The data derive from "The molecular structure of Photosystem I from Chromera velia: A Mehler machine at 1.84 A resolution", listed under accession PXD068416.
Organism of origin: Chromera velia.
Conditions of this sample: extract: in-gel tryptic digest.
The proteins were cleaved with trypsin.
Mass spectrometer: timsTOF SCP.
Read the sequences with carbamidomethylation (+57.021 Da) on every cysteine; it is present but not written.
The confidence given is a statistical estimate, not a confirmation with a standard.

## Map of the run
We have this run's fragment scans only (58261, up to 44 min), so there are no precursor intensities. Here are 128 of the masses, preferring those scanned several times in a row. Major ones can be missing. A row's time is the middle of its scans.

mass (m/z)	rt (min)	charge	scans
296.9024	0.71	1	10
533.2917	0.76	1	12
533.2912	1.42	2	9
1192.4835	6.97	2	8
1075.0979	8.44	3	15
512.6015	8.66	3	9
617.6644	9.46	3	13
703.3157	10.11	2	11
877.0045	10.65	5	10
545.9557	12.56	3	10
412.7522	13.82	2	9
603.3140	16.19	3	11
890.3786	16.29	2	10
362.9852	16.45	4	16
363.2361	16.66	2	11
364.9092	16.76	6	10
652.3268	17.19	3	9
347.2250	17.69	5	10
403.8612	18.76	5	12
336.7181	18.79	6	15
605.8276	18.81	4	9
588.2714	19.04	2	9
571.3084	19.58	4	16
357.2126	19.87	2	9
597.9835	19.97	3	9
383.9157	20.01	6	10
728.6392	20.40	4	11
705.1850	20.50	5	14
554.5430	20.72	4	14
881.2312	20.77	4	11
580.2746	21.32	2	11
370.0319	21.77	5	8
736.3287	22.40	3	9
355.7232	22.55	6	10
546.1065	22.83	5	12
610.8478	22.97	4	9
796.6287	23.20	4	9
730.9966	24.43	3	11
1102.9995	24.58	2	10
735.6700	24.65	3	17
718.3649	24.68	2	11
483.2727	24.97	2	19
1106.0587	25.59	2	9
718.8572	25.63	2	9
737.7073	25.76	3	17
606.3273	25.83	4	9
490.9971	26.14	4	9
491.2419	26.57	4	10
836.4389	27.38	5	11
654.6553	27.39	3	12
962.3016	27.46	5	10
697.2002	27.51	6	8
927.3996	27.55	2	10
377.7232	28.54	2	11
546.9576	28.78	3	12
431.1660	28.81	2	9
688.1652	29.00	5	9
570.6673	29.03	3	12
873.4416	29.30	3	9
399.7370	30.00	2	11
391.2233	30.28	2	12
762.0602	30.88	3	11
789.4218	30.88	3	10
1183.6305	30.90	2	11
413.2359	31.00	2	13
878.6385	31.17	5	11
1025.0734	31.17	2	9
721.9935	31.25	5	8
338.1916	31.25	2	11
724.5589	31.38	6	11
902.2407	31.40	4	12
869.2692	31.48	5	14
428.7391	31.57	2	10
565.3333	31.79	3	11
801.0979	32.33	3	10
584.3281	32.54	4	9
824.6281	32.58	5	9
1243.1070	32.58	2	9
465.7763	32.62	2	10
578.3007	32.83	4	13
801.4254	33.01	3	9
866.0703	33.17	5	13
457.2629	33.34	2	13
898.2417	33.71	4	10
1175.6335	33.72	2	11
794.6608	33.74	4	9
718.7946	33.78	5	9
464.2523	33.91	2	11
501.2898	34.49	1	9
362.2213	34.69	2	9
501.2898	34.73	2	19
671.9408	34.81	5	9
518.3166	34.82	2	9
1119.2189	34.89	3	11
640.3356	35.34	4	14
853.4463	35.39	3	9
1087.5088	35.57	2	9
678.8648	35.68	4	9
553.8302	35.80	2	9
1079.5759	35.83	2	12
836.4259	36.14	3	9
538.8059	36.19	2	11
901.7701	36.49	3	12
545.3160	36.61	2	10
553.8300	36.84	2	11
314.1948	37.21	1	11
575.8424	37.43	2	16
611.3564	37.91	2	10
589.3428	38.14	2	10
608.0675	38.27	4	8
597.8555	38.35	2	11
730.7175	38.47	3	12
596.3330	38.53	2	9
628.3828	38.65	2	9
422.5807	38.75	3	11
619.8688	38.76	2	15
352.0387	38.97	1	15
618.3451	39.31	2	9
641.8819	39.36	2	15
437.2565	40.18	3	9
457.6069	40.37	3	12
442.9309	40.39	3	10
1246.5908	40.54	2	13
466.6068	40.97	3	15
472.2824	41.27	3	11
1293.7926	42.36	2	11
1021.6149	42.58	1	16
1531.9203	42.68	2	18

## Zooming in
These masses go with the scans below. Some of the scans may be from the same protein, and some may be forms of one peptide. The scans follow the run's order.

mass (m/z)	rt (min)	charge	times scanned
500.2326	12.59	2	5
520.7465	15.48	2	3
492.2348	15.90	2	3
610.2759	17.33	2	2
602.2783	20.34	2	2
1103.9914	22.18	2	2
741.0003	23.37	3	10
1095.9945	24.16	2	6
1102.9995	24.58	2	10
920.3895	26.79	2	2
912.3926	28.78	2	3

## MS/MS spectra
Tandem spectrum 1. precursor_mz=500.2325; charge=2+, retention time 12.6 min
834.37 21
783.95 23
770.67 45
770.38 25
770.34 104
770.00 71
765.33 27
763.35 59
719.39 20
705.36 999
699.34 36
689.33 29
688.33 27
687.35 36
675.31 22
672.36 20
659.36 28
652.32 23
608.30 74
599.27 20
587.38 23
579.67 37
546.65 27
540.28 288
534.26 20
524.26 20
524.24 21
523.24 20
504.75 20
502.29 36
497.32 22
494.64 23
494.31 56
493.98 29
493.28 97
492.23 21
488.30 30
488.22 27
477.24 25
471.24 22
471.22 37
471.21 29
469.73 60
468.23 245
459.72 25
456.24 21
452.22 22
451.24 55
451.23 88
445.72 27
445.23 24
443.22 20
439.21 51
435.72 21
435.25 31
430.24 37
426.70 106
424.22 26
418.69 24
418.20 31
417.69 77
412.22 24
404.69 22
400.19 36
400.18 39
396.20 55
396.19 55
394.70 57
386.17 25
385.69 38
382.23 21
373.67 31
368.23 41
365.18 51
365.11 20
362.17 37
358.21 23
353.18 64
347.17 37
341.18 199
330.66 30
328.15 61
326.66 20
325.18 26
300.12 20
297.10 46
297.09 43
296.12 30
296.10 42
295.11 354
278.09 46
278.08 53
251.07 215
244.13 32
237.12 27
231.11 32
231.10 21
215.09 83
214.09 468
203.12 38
What each peak is:
m/z 365.18: y_3
m/z 493.28: y_4
m/z 608.30: y_5
m/z 705.36: y_6
m/z 353.18: y_6++
m/z 426.70: y_7++
m/z 295.11: b_2
m/z 763.35: b_6
m/z 834.37: b_7
m/z 417.69: b_7++
m/z 347.17: y_3-H2O
m/z 687.35: y_6-H2O
m/z 688.33: y_6-NH3
m/z 231.11: b_2-CH4SO
m/z 699.34: b_6-CH4SO
m/z 770.38: b_7-CH4SO
m/z 468.23: parent-CH4SO++
m/z 341.18: int(PDK)
m/z 443.22: int(DKQA)
m/z 488.22: int(M[+15.9949]PDK)
m/z 540.28: int(PDKQA)
Peptide matches: {"FM[+15.9949]PDKQAF": "confident, 99%"}
From: photosystem I (psaB, D9IXI4, Chromera velia)

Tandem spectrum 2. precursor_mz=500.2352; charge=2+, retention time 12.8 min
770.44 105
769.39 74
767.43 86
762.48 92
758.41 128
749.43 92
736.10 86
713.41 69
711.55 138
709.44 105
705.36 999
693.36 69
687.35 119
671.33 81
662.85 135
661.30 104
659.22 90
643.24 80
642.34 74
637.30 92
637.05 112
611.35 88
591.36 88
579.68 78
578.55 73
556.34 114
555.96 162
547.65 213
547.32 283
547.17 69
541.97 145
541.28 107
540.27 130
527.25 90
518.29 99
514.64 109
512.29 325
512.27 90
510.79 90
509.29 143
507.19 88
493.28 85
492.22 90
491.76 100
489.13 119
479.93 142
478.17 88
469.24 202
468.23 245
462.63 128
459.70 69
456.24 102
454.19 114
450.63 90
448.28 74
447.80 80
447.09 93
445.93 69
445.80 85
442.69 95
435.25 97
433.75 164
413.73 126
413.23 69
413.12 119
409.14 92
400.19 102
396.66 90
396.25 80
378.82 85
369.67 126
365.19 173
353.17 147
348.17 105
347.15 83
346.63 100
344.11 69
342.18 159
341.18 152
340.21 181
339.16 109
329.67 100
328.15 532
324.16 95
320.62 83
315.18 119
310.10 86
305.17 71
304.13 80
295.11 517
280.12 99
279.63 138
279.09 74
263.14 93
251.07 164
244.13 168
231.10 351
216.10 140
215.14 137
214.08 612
What each peak is: no ion series assigned
Peptide matches: none found

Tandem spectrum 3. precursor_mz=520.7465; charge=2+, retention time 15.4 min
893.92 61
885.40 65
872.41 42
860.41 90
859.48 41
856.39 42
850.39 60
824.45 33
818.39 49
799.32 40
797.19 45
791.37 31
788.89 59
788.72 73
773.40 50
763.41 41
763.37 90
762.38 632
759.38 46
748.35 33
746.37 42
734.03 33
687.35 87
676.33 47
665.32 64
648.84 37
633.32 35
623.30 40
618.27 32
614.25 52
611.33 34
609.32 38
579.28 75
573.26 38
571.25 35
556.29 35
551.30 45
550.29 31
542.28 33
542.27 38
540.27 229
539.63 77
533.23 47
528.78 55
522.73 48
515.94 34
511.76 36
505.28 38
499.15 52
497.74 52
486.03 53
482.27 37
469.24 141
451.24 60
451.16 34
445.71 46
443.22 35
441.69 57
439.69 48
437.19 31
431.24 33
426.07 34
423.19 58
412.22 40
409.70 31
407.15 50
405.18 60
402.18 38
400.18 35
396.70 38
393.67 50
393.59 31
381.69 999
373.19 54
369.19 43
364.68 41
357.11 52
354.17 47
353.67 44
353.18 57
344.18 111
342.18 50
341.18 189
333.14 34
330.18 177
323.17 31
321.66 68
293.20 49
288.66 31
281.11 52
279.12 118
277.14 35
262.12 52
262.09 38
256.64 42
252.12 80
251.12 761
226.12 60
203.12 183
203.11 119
What each peak is:
m/z 550.29: y_5
m/z 665.32: y_6
m/z 762.38: y_7
m/z 381.69: y_7++
m/z 279.12: b_2
m/z 818.39: b_7
m/z 409.70: b_7++
m/z 405.18: y_4-NH3
m/z 251.12: a_2
m/z 341.18: int(PDK)
m/z 469.24: int(PDKQ)
m/z 687.35: int(PDKQAF)
Peptide matches: {"FMPDKQAFG": "probable, 90%"}
From: photosystem I (psaB, D9IXI4, Chromera velia)

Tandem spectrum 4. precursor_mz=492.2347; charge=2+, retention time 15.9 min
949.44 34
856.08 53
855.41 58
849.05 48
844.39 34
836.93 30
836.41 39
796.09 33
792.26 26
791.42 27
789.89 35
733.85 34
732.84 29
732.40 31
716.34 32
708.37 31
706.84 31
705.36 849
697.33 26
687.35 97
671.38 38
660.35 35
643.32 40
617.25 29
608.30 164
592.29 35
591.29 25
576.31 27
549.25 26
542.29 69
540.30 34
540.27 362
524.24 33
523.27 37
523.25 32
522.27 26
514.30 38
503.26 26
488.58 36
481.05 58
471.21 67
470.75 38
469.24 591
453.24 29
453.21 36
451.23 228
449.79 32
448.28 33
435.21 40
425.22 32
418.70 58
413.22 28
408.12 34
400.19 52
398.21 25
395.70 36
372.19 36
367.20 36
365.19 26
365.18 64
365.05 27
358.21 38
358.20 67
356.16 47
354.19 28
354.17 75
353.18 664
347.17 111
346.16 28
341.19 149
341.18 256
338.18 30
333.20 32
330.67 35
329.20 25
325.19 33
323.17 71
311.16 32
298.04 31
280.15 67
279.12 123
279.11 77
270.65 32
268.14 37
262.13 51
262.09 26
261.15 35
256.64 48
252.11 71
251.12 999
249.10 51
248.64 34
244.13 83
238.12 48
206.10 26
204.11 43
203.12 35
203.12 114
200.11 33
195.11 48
Against scan 1, the neutral mass is about 16.00 Da lighter. Recurring here: scan 1's y_3, y_5, y_6 and y_6++. Moved by the same mass, divided by the ion's charge: scan 1's b_2 to 279.12, y_7++ to 418.70.
What each peak is:
m/z 365.18: y_3
m/z 608.30: y_5
m/z 705.36: y_6
m/z 353.18: y_6++
m/z 836.41: y_7
m/z 418.70: y_7++
m/z 279.12: b_2
m/z 347.17: y_3-H2O
m/z 687.35: y_6-H2O
m/z 251.12: a_2
m/z 341.18: int(PDK)
m/z 469.24: int(PDKQ)
m/z 540.27: int(PDKQA)
Peptide matches: {"FMPDKQAF": "probable, 85%"}
From: photosystem I (psaB, D9IXI4, Chromera velia)

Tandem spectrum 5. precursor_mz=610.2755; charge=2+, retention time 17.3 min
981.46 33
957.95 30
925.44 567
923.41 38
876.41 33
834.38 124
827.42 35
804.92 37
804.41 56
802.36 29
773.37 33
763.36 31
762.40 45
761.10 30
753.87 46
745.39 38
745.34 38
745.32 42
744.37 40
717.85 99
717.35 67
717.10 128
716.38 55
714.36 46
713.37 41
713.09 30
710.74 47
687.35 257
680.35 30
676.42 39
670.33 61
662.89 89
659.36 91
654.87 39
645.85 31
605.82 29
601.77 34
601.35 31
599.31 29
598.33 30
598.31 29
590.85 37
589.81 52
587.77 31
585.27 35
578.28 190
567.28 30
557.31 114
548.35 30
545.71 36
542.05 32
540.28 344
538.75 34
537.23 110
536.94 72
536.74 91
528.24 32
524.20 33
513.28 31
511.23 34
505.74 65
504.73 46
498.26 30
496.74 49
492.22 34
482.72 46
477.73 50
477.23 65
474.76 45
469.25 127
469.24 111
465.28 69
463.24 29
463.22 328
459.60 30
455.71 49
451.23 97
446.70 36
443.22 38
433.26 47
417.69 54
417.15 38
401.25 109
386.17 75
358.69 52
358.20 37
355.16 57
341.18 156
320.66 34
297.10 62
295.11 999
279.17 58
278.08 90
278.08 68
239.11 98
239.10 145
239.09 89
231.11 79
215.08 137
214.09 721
Compared with scan 1, the neutral mass is about 220.09 Da heavier. Shared peaks include scan 1's b_2, b_6, b_7 and b_7++. Shifted by that mass, divided by the ion's charge: scan 1's y_3 to 585.27 (y_5 here), y_4 to 713.37 (y_6 here), y_6 to 925.44 (y_8 here), y_6++ to 463.22 (y_8++ here), y_7++ to 536.74 (y_9++ here).
What each peak is:
m/z 239.10: y_2
m/z 386.17: y_3
m/z 585.27: y_5
m/z 713.37: y_6
m/z 925.44: y_8
m/z 463.22: y_8++
m/z 536.74: y_9++
m/z 295.11: b_2
m/z 763.36: b_6
m/z 834.38: b_7
m/z 417.69: b_7++
m/z 981.46: b_8
m/z 528.24: y_9-NH3++
m/z 231.11: b_2-CH4SO
m/z 745.34: b_6-H2O
m/z 482.72: b_8-NH3++
m/z 511.23: b_9-NH3++
m/z 578.28: parent-CH4SO++
m/z 601.77: parent-NH3++
m/z 341.18: int(PDK)
m/z 469.24: int(PDKQ)
m/z 540.28: int(PDKQA)
Peptide matches: {"FM[+15.9949]PDKQAFGY": "confident, 99%"}
From: photosystem I (psaB, D9IXI4, Chromera velia)

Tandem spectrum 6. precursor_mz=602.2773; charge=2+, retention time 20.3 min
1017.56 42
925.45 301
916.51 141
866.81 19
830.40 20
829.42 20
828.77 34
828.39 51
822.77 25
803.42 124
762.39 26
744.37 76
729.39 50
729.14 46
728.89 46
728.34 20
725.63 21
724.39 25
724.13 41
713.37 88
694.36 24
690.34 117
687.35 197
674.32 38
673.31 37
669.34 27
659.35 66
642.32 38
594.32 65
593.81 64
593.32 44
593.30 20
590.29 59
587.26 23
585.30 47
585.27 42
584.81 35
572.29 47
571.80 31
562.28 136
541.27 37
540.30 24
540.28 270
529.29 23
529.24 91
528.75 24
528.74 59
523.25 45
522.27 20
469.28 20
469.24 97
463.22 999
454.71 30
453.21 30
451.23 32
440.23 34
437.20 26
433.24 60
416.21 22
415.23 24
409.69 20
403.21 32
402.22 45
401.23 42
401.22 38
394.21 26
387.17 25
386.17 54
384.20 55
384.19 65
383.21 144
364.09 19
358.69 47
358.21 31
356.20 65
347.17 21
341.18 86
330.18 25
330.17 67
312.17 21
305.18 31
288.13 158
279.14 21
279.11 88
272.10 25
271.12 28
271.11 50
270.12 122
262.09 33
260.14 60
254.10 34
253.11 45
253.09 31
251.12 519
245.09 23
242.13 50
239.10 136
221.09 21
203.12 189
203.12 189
Relative to scan 5, this peptide measures about 16.00 Da lighter. Recurring here: that scan's y_2, y_3, y_5, y_6, y_8 and y_8++. Shifted by that mass, divided by the ion's charge: that scan's b_2 to 279.11, b_7++ to 409.69, y_9++ to 528.75.
What each peak is:
m/z 239.10: y_2
m/z 386.17: y_3
m/z 585.27: y_5
m/z 713.37: y_6
m/z 828.39: y_7
m/z 925.45: y_8
m/z 463.22: y_8++
m/z 528.75: y_9++
m/z 279.11: b_2
m/z 409.69: b_7++
m/z 454.71: y_8-NH3++
m/z 251.12: a_2
m/z 341.18: int(PDK)
m/z 347.17: int(QAF)
m/z 469.24: int(PDKQ)
m/z 540.28: int(PDKQA)
m/z 687.35: int(PDKQAF)
Peptide matches: {"FMPDKQAFGY": "confident, 99%"}
From: photosystem I (psaB, D9IXI4, Chromera velia)

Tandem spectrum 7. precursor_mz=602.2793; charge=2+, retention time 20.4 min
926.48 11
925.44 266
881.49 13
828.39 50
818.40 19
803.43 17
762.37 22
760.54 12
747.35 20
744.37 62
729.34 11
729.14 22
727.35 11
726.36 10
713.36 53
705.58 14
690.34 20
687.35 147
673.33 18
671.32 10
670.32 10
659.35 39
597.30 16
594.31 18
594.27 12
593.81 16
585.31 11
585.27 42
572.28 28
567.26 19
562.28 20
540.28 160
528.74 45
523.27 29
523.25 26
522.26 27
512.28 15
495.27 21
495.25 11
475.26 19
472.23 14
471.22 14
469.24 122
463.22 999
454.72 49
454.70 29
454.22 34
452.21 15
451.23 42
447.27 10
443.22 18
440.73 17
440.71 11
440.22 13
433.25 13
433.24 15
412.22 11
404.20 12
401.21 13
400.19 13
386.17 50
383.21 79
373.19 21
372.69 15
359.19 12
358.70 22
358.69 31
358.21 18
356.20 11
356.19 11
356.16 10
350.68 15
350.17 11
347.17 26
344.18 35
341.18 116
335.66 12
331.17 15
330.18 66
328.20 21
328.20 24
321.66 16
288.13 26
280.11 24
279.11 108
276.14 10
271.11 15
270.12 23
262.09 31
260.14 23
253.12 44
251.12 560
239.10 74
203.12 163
The same precursor as scan 6 and at about the same time. Shared peaks include that scan's y_2, y_3, y_5, y_6, y_7, y_8, y_8++ and y_9++.
What each peak is:
m/z 239.10: y_2
m/z 386.17: y_3
m/z 585.27: y_5
m/z 713.36: y_6
m/z 828.39: y_7
m/z 925.44: y_8
m/z 463.22: y_8++
m/z 528.74: y_9++
m/z 279.11: b_2
m/z 747.35: b_6
m/z 454.22: y_8-H2O++
m/z 454.72: y_8-NH3++
m/z 729.34: b_6-H2O
m/z 251.12: a_2
m/z 328.20: int(KQA)
m/z 341.18: int(PDK)
m/z 347.17: int(QAF)
m/z 443.22: int(DKQA)
m/z 469.24: int(PDKQ)
m/z 475.26: int(KQAF)
m/z 540.28: int(PDKQA)
m/z 687.35: int(PDKQAF)
Peptide matches: {"FMPDKQAFGY": "confident, 99%"}
From: photosystem I (psaB, D9IXI4, Chromera velia)

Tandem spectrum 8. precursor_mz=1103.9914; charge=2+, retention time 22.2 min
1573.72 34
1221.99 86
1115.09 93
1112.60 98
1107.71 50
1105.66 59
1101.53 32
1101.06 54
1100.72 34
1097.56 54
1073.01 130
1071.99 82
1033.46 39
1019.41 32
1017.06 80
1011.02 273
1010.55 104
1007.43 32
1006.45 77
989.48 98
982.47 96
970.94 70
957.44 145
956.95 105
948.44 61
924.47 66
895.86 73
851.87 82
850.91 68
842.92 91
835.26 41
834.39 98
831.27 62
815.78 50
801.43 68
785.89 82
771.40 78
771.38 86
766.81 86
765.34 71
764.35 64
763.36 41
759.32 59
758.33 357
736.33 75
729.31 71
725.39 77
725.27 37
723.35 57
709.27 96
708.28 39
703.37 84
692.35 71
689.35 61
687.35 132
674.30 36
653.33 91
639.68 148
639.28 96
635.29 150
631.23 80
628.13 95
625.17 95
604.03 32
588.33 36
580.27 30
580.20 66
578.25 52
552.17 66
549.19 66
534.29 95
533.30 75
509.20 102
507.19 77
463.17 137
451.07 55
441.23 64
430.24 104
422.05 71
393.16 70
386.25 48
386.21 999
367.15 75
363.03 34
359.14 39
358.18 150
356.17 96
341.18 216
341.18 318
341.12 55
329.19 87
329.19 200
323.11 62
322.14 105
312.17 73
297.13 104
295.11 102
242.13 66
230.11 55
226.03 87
Compared with scan 5, this peptide measures about 987.43 Da heavier. The peaks in common include scan 5's b_2, b_6 and b_7. Moved by the same mass, divided by the ion's charge: that scan's y_8++ to 956.95 (y_17++ here).
What each peak is:
m/z 329.19: y_3
m/z 386.21: y_4
m/z 758.33: y_7
m/z 1006.45: y_9
m/z 850.91: y_15++
m/z 956.95: y_17++
m/z 295.11: b_2
m/z 507.19: b_4
m/z 635.29: b_5
m/z 763.36: b_6
m/z 834.39: b_7
m/z 312.17: y_3-NH3
m/z 948.44: y_17-NH3++
m/z 765.34: b_13-NH3++
m/z 322.14: int(GYT)
m/z 341.18: int(PDK)
m/z 687.35: int(PDKQAF)
Peptide matches: {"FM[+15.9949]PDKQAFGYTFPCDGPGR": "confident, 99%"}
From: photosystem I (psaB, D9IXI4, Chromera velia)

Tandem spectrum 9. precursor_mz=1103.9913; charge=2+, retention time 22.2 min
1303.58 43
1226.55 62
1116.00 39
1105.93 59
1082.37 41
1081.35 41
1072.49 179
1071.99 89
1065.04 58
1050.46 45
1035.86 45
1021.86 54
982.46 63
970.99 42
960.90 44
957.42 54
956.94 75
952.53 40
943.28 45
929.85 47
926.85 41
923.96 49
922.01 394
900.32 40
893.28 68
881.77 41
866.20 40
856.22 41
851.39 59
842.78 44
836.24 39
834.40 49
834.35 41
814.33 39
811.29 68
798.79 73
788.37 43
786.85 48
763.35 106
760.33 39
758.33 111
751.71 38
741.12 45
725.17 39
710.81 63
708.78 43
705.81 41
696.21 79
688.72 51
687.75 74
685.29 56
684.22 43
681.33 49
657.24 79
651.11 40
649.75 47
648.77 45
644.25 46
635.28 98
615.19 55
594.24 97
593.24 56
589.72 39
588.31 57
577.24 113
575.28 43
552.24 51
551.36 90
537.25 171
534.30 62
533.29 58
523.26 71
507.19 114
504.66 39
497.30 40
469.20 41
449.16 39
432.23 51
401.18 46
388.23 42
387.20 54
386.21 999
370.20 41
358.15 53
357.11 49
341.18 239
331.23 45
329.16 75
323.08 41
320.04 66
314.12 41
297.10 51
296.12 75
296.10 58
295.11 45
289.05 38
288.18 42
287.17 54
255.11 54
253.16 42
Same precursor as scan 8 and at about the same time. Recurring here: scan 8's b_2, b_4, b_5, b_6, b_7, y_4, y_7 and y_17++.
What each peak is:
m/z 386.21: y_4
m/z 758.33: y_7
m/z 1226.55: y_11
m/z 786.85: y_14++
m/z 956.94: y_17++
m/z 295.11: b_2
m/z 507.19: b_4
m/z 635.28: b_5
m/z 763.35: b_6
m/z 834.40: b_7
m/z 644.25: y_6-NH3
m/z 1071.99: parent-CH4SO++
m/z 1072.49: parent-CH4SO++ 13C
Peptide matches: {"FM[+15.9949]PDKQAFGYTFPCDGPGR": "probable, 90%"}
From: photosystem I (psaB, D9IXI4, Chromera velia)

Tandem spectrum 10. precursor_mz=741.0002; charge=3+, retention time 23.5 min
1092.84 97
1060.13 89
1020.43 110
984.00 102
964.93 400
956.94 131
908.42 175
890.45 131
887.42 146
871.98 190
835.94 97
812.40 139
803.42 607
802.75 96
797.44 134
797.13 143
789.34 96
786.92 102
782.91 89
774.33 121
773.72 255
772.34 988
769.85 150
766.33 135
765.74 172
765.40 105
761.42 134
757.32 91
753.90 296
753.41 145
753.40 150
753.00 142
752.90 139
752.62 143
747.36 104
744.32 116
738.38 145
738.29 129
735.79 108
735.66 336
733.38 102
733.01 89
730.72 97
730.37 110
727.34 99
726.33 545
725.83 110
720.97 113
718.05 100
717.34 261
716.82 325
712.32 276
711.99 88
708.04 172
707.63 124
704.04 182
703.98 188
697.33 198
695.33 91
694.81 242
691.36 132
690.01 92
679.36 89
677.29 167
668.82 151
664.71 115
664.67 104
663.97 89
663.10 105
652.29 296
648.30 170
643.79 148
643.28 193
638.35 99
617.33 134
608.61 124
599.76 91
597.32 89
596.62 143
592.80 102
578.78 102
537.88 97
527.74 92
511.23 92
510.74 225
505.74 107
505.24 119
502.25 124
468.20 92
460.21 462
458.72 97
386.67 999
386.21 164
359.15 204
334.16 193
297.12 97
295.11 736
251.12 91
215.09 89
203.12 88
What each peak is: no ion series assigned
Peptide matches: no peptide assigned

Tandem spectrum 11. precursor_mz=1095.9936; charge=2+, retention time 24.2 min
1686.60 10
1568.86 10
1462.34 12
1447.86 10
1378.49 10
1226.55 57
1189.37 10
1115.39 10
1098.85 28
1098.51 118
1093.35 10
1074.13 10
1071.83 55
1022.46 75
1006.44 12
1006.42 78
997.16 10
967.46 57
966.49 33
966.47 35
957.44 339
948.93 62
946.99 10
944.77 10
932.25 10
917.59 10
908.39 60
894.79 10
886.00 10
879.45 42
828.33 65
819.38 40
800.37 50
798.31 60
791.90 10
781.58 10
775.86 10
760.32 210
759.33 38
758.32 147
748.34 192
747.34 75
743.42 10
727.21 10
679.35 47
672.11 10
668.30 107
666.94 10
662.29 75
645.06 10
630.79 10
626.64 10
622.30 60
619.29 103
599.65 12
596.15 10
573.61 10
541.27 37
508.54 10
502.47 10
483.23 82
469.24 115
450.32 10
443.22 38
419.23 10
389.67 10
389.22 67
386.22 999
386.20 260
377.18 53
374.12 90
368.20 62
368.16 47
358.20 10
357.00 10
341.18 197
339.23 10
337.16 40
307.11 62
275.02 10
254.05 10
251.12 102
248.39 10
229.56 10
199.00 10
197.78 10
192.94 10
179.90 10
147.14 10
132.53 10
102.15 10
Against scan 9, this peptide measures about 16.00 Da lighter. The peaks in common include scan 9's y_4, y_7 and y_11. Moved by the same mass: that scan's b_5 to 619.29, b_6 to 747.34.
What each peak is:
m/z 386.22: y_4
m/z 758.32: y_7
m/z 1006.44: y_9
m/z 1226.55: y_11
m/z 908.39: y_16++
m/z 619.29: b_5
m/z 747.34: b_6
m/z 1022.46: b_9
m/z 368.20: y_4-H2O
m/z 483.23: y_5-H2O
m/z 800.37: b_7-H2O
m/z 251.12: a_2
m/z 341.18: int(PDK)
m/z 368.16: int(FGY)
m/z 443.22: int(DKQA)
m/z 469.24: int(PDKQ)
Peptide matches: {"FMPDKQAFGYTFPCDGPGR": "probable, 90%"}
From: photosystem I (psaB, D9IXI4, Chromera velia)

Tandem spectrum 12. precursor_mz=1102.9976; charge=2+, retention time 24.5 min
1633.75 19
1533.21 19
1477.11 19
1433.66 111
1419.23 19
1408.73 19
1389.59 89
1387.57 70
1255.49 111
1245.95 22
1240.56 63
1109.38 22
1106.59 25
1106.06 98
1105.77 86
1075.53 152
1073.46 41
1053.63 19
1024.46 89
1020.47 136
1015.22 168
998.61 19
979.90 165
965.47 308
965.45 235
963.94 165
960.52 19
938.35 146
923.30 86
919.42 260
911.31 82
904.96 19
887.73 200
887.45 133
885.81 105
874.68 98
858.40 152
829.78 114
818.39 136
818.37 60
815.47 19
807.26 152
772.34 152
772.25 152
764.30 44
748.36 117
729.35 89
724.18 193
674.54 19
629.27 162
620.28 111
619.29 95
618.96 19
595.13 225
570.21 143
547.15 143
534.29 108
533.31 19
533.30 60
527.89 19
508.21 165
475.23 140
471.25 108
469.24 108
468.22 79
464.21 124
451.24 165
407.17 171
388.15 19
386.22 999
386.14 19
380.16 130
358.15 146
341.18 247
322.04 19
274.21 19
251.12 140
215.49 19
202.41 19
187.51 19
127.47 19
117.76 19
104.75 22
What each peak is: no ion series assigned
Peptide matches: no confident match

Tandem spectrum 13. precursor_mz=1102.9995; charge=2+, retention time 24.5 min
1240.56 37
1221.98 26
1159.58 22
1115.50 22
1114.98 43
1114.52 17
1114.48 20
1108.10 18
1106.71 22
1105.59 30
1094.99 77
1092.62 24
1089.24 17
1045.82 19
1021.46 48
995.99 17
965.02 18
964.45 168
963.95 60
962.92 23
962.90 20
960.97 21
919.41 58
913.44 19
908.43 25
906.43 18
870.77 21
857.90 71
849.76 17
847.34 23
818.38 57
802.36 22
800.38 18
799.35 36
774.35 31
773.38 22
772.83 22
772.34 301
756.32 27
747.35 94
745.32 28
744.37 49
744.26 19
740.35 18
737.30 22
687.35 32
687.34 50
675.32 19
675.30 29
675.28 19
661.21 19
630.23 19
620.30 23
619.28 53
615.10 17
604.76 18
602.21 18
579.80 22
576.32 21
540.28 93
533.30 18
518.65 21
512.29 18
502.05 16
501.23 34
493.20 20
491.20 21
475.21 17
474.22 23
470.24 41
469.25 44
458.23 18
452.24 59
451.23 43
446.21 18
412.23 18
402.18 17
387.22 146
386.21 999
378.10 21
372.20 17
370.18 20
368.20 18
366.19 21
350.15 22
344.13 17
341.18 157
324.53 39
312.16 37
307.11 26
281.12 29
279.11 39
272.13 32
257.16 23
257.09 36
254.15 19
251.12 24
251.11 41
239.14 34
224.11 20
What each peak is: no ion series assigned
Peptide matches: no confident match

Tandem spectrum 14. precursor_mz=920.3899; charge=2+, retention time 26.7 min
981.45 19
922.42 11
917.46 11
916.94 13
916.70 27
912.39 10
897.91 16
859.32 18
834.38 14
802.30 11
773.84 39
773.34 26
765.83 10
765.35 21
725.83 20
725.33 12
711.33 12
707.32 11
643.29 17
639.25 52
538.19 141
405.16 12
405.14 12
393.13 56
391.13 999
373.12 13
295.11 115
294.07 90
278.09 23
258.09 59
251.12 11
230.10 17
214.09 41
Relative to scan 9, the neutral mass is about 367.20 Da lighter. The peaks in common include that scan's b_2. Shifted by that mass, divided by the ion's charge: that scan's y_7 to 391.13 (y_3 here), y_17++ to 773.34 (y_13++ here).
What each peak is:
m/z 294.07: y_2
m/z 391.13: y_3
m/z 538.19: y_4
m/z 639.25: y_5
m/z 802.30: y_6
m/z 859.32: y_7
m/z 773.34: y_13++
m/z 295.11: b_2
m/z 834.38: b_7
m/z 981.45: b_8
m/z 725.33: b_12++
m/z 773.84: b_13++
m/z 373.12: y_3-H2O
m/z 765.35: b_13-NH3++
m/z 230.10: int(PC-CO)
m/z 258.09: int(PC)
m/z 405.16: int(FPC)
m/z 725.83: b_12++ 13C
Peptide matches: {"FM[+15.9949]PDKQAFGYTFPCD": "confident, 99%"}
From: photosystem I (psaB, D9IXI4, Chromera velia)

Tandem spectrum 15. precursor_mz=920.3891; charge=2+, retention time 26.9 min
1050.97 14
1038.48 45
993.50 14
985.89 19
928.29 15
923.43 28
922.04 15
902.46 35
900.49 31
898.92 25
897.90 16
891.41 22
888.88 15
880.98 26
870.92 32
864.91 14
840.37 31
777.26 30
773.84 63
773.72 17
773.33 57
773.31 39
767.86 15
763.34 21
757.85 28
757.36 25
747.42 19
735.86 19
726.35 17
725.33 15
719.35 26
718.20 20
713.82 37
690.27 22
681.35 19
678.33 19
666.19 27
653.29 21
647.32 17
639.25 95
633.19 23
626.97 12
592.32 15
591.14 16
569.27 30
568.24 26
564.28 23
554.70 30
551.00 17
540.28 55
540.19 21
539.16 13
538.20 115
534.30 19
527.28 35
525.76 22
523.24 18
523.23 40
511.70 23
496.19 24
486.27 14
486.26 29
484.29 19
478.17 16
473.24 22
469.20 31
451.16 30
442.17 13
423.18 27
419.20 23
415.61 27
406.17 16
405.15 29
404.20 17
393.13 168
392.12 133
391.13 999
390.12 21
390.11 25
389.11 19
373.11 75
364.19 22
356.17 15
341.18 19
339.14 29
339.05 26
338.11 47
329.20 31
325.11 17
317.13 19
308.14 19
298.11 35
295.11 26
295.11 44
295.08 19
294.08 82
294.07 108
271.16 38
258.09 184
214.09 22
The same precursor as scan 14 and at about the same time. Shared peaks include scan 14's b_2, b_12++, b_13++, y_2, y_3, y_4, y_5 and y_13++.
What each peak is:
m/z 294.07: y_2
m/z 391.13: y_3
m/z 538.20: y_4
m/z 639.25: y_5
m/z 773.33: y_13++
m/z 295.11: b_2
m/z 763.34: b_6
m/z 1038.48: b_9
m/z 725.33: b_12++
m/z 773.84: b_13++
m/z 373.11: y_3-H2O
m/z 540.28: int(PDKQA)
Peptide matches: {"FM[+15.9949]PDKQAFGYTFPCD": "confident, 98%"}
From: photosystem I (psaB, D9IXI4, Chromera velia)

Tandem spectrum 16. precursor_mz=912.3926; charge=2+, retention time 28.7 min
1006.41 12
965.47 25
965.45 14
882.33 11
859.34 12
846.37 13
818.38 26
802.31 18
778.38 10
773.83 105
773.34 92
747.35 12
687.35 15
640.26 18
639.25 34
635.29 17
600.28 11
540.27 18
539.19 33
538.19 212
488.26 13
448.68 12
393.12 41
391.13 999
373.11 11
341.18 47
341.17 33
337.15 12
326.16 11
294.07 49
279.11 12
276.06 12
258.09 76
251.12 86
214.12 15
Compared with scan 15, this peptide measures about 15.99 Da lighter. The peaks in common include scan 15's y_2, y_3, y_4, y_5 and y_13++. Shifted by that mass: scan 15's b_2 to 279.11, b_6 to 747.35.
What each peak is:
m/z 294.07: y_2
m/z 391.13: y_3
m/z 538.19: y_4
m/z 639.25: y_5
m/z 802.31: y_6
m/z 859.34: y_7
m/z 1006.41: y_8
m/z 773.34: y_13++
m/z 279.11: b_2
m/z 747.35: b_6
m/z 818.38: b_7
m/z 965.45: b_8
m/z 276.06: y_2-H2O
m/z 373.11: y_3-H2O
m/z 635.29: b_11-NH3++
m/z 251.12: a_2
m/z 258.09: int(PC)
m/z 341.18: int(PDK)
Peptide matches: {"FMPDKQAFGYTFPCD": "confident, 99%"}
From: photosystem I (psaB, D9IXI4, Chromera velia)

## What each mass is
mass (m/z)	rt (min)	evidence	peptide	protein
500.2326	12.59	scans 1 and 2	FM[+15.9949]PDKQAF	psaB
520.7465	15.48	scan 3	FMPDKQAFG	psaB
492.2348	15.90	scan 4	FMPDKQAF	psaB
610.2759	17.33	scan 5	FM[+15.9949]PDKQAFGY	psaB
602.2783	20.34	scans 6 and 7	FMPDKQAFGY	psaB
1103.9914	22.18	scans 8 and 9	FM[+15.9949]PDKQAFGYTFPCDGPGR	psaB
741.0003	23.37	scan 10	unassigned	-
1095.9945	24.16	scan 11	FMPDKQAFGYTFPCDGPGR	psaB
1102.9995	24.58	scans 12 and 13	unassigned	-
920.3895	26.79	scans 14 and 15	FM[+15.9949]PDKQAFGYTFPCD	psaB
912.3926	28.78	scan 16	FMPDKQAFGYTFPCD	psaB

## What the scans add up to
- Scans 1, 3, 4, 5, 6, 7, 8, 9, 11, 14, 15 and 16: 5 peptides of photosystem I (psaB, D9IXI4, Chromera velia). These scans cover residues 954-972 of its 1139 residues.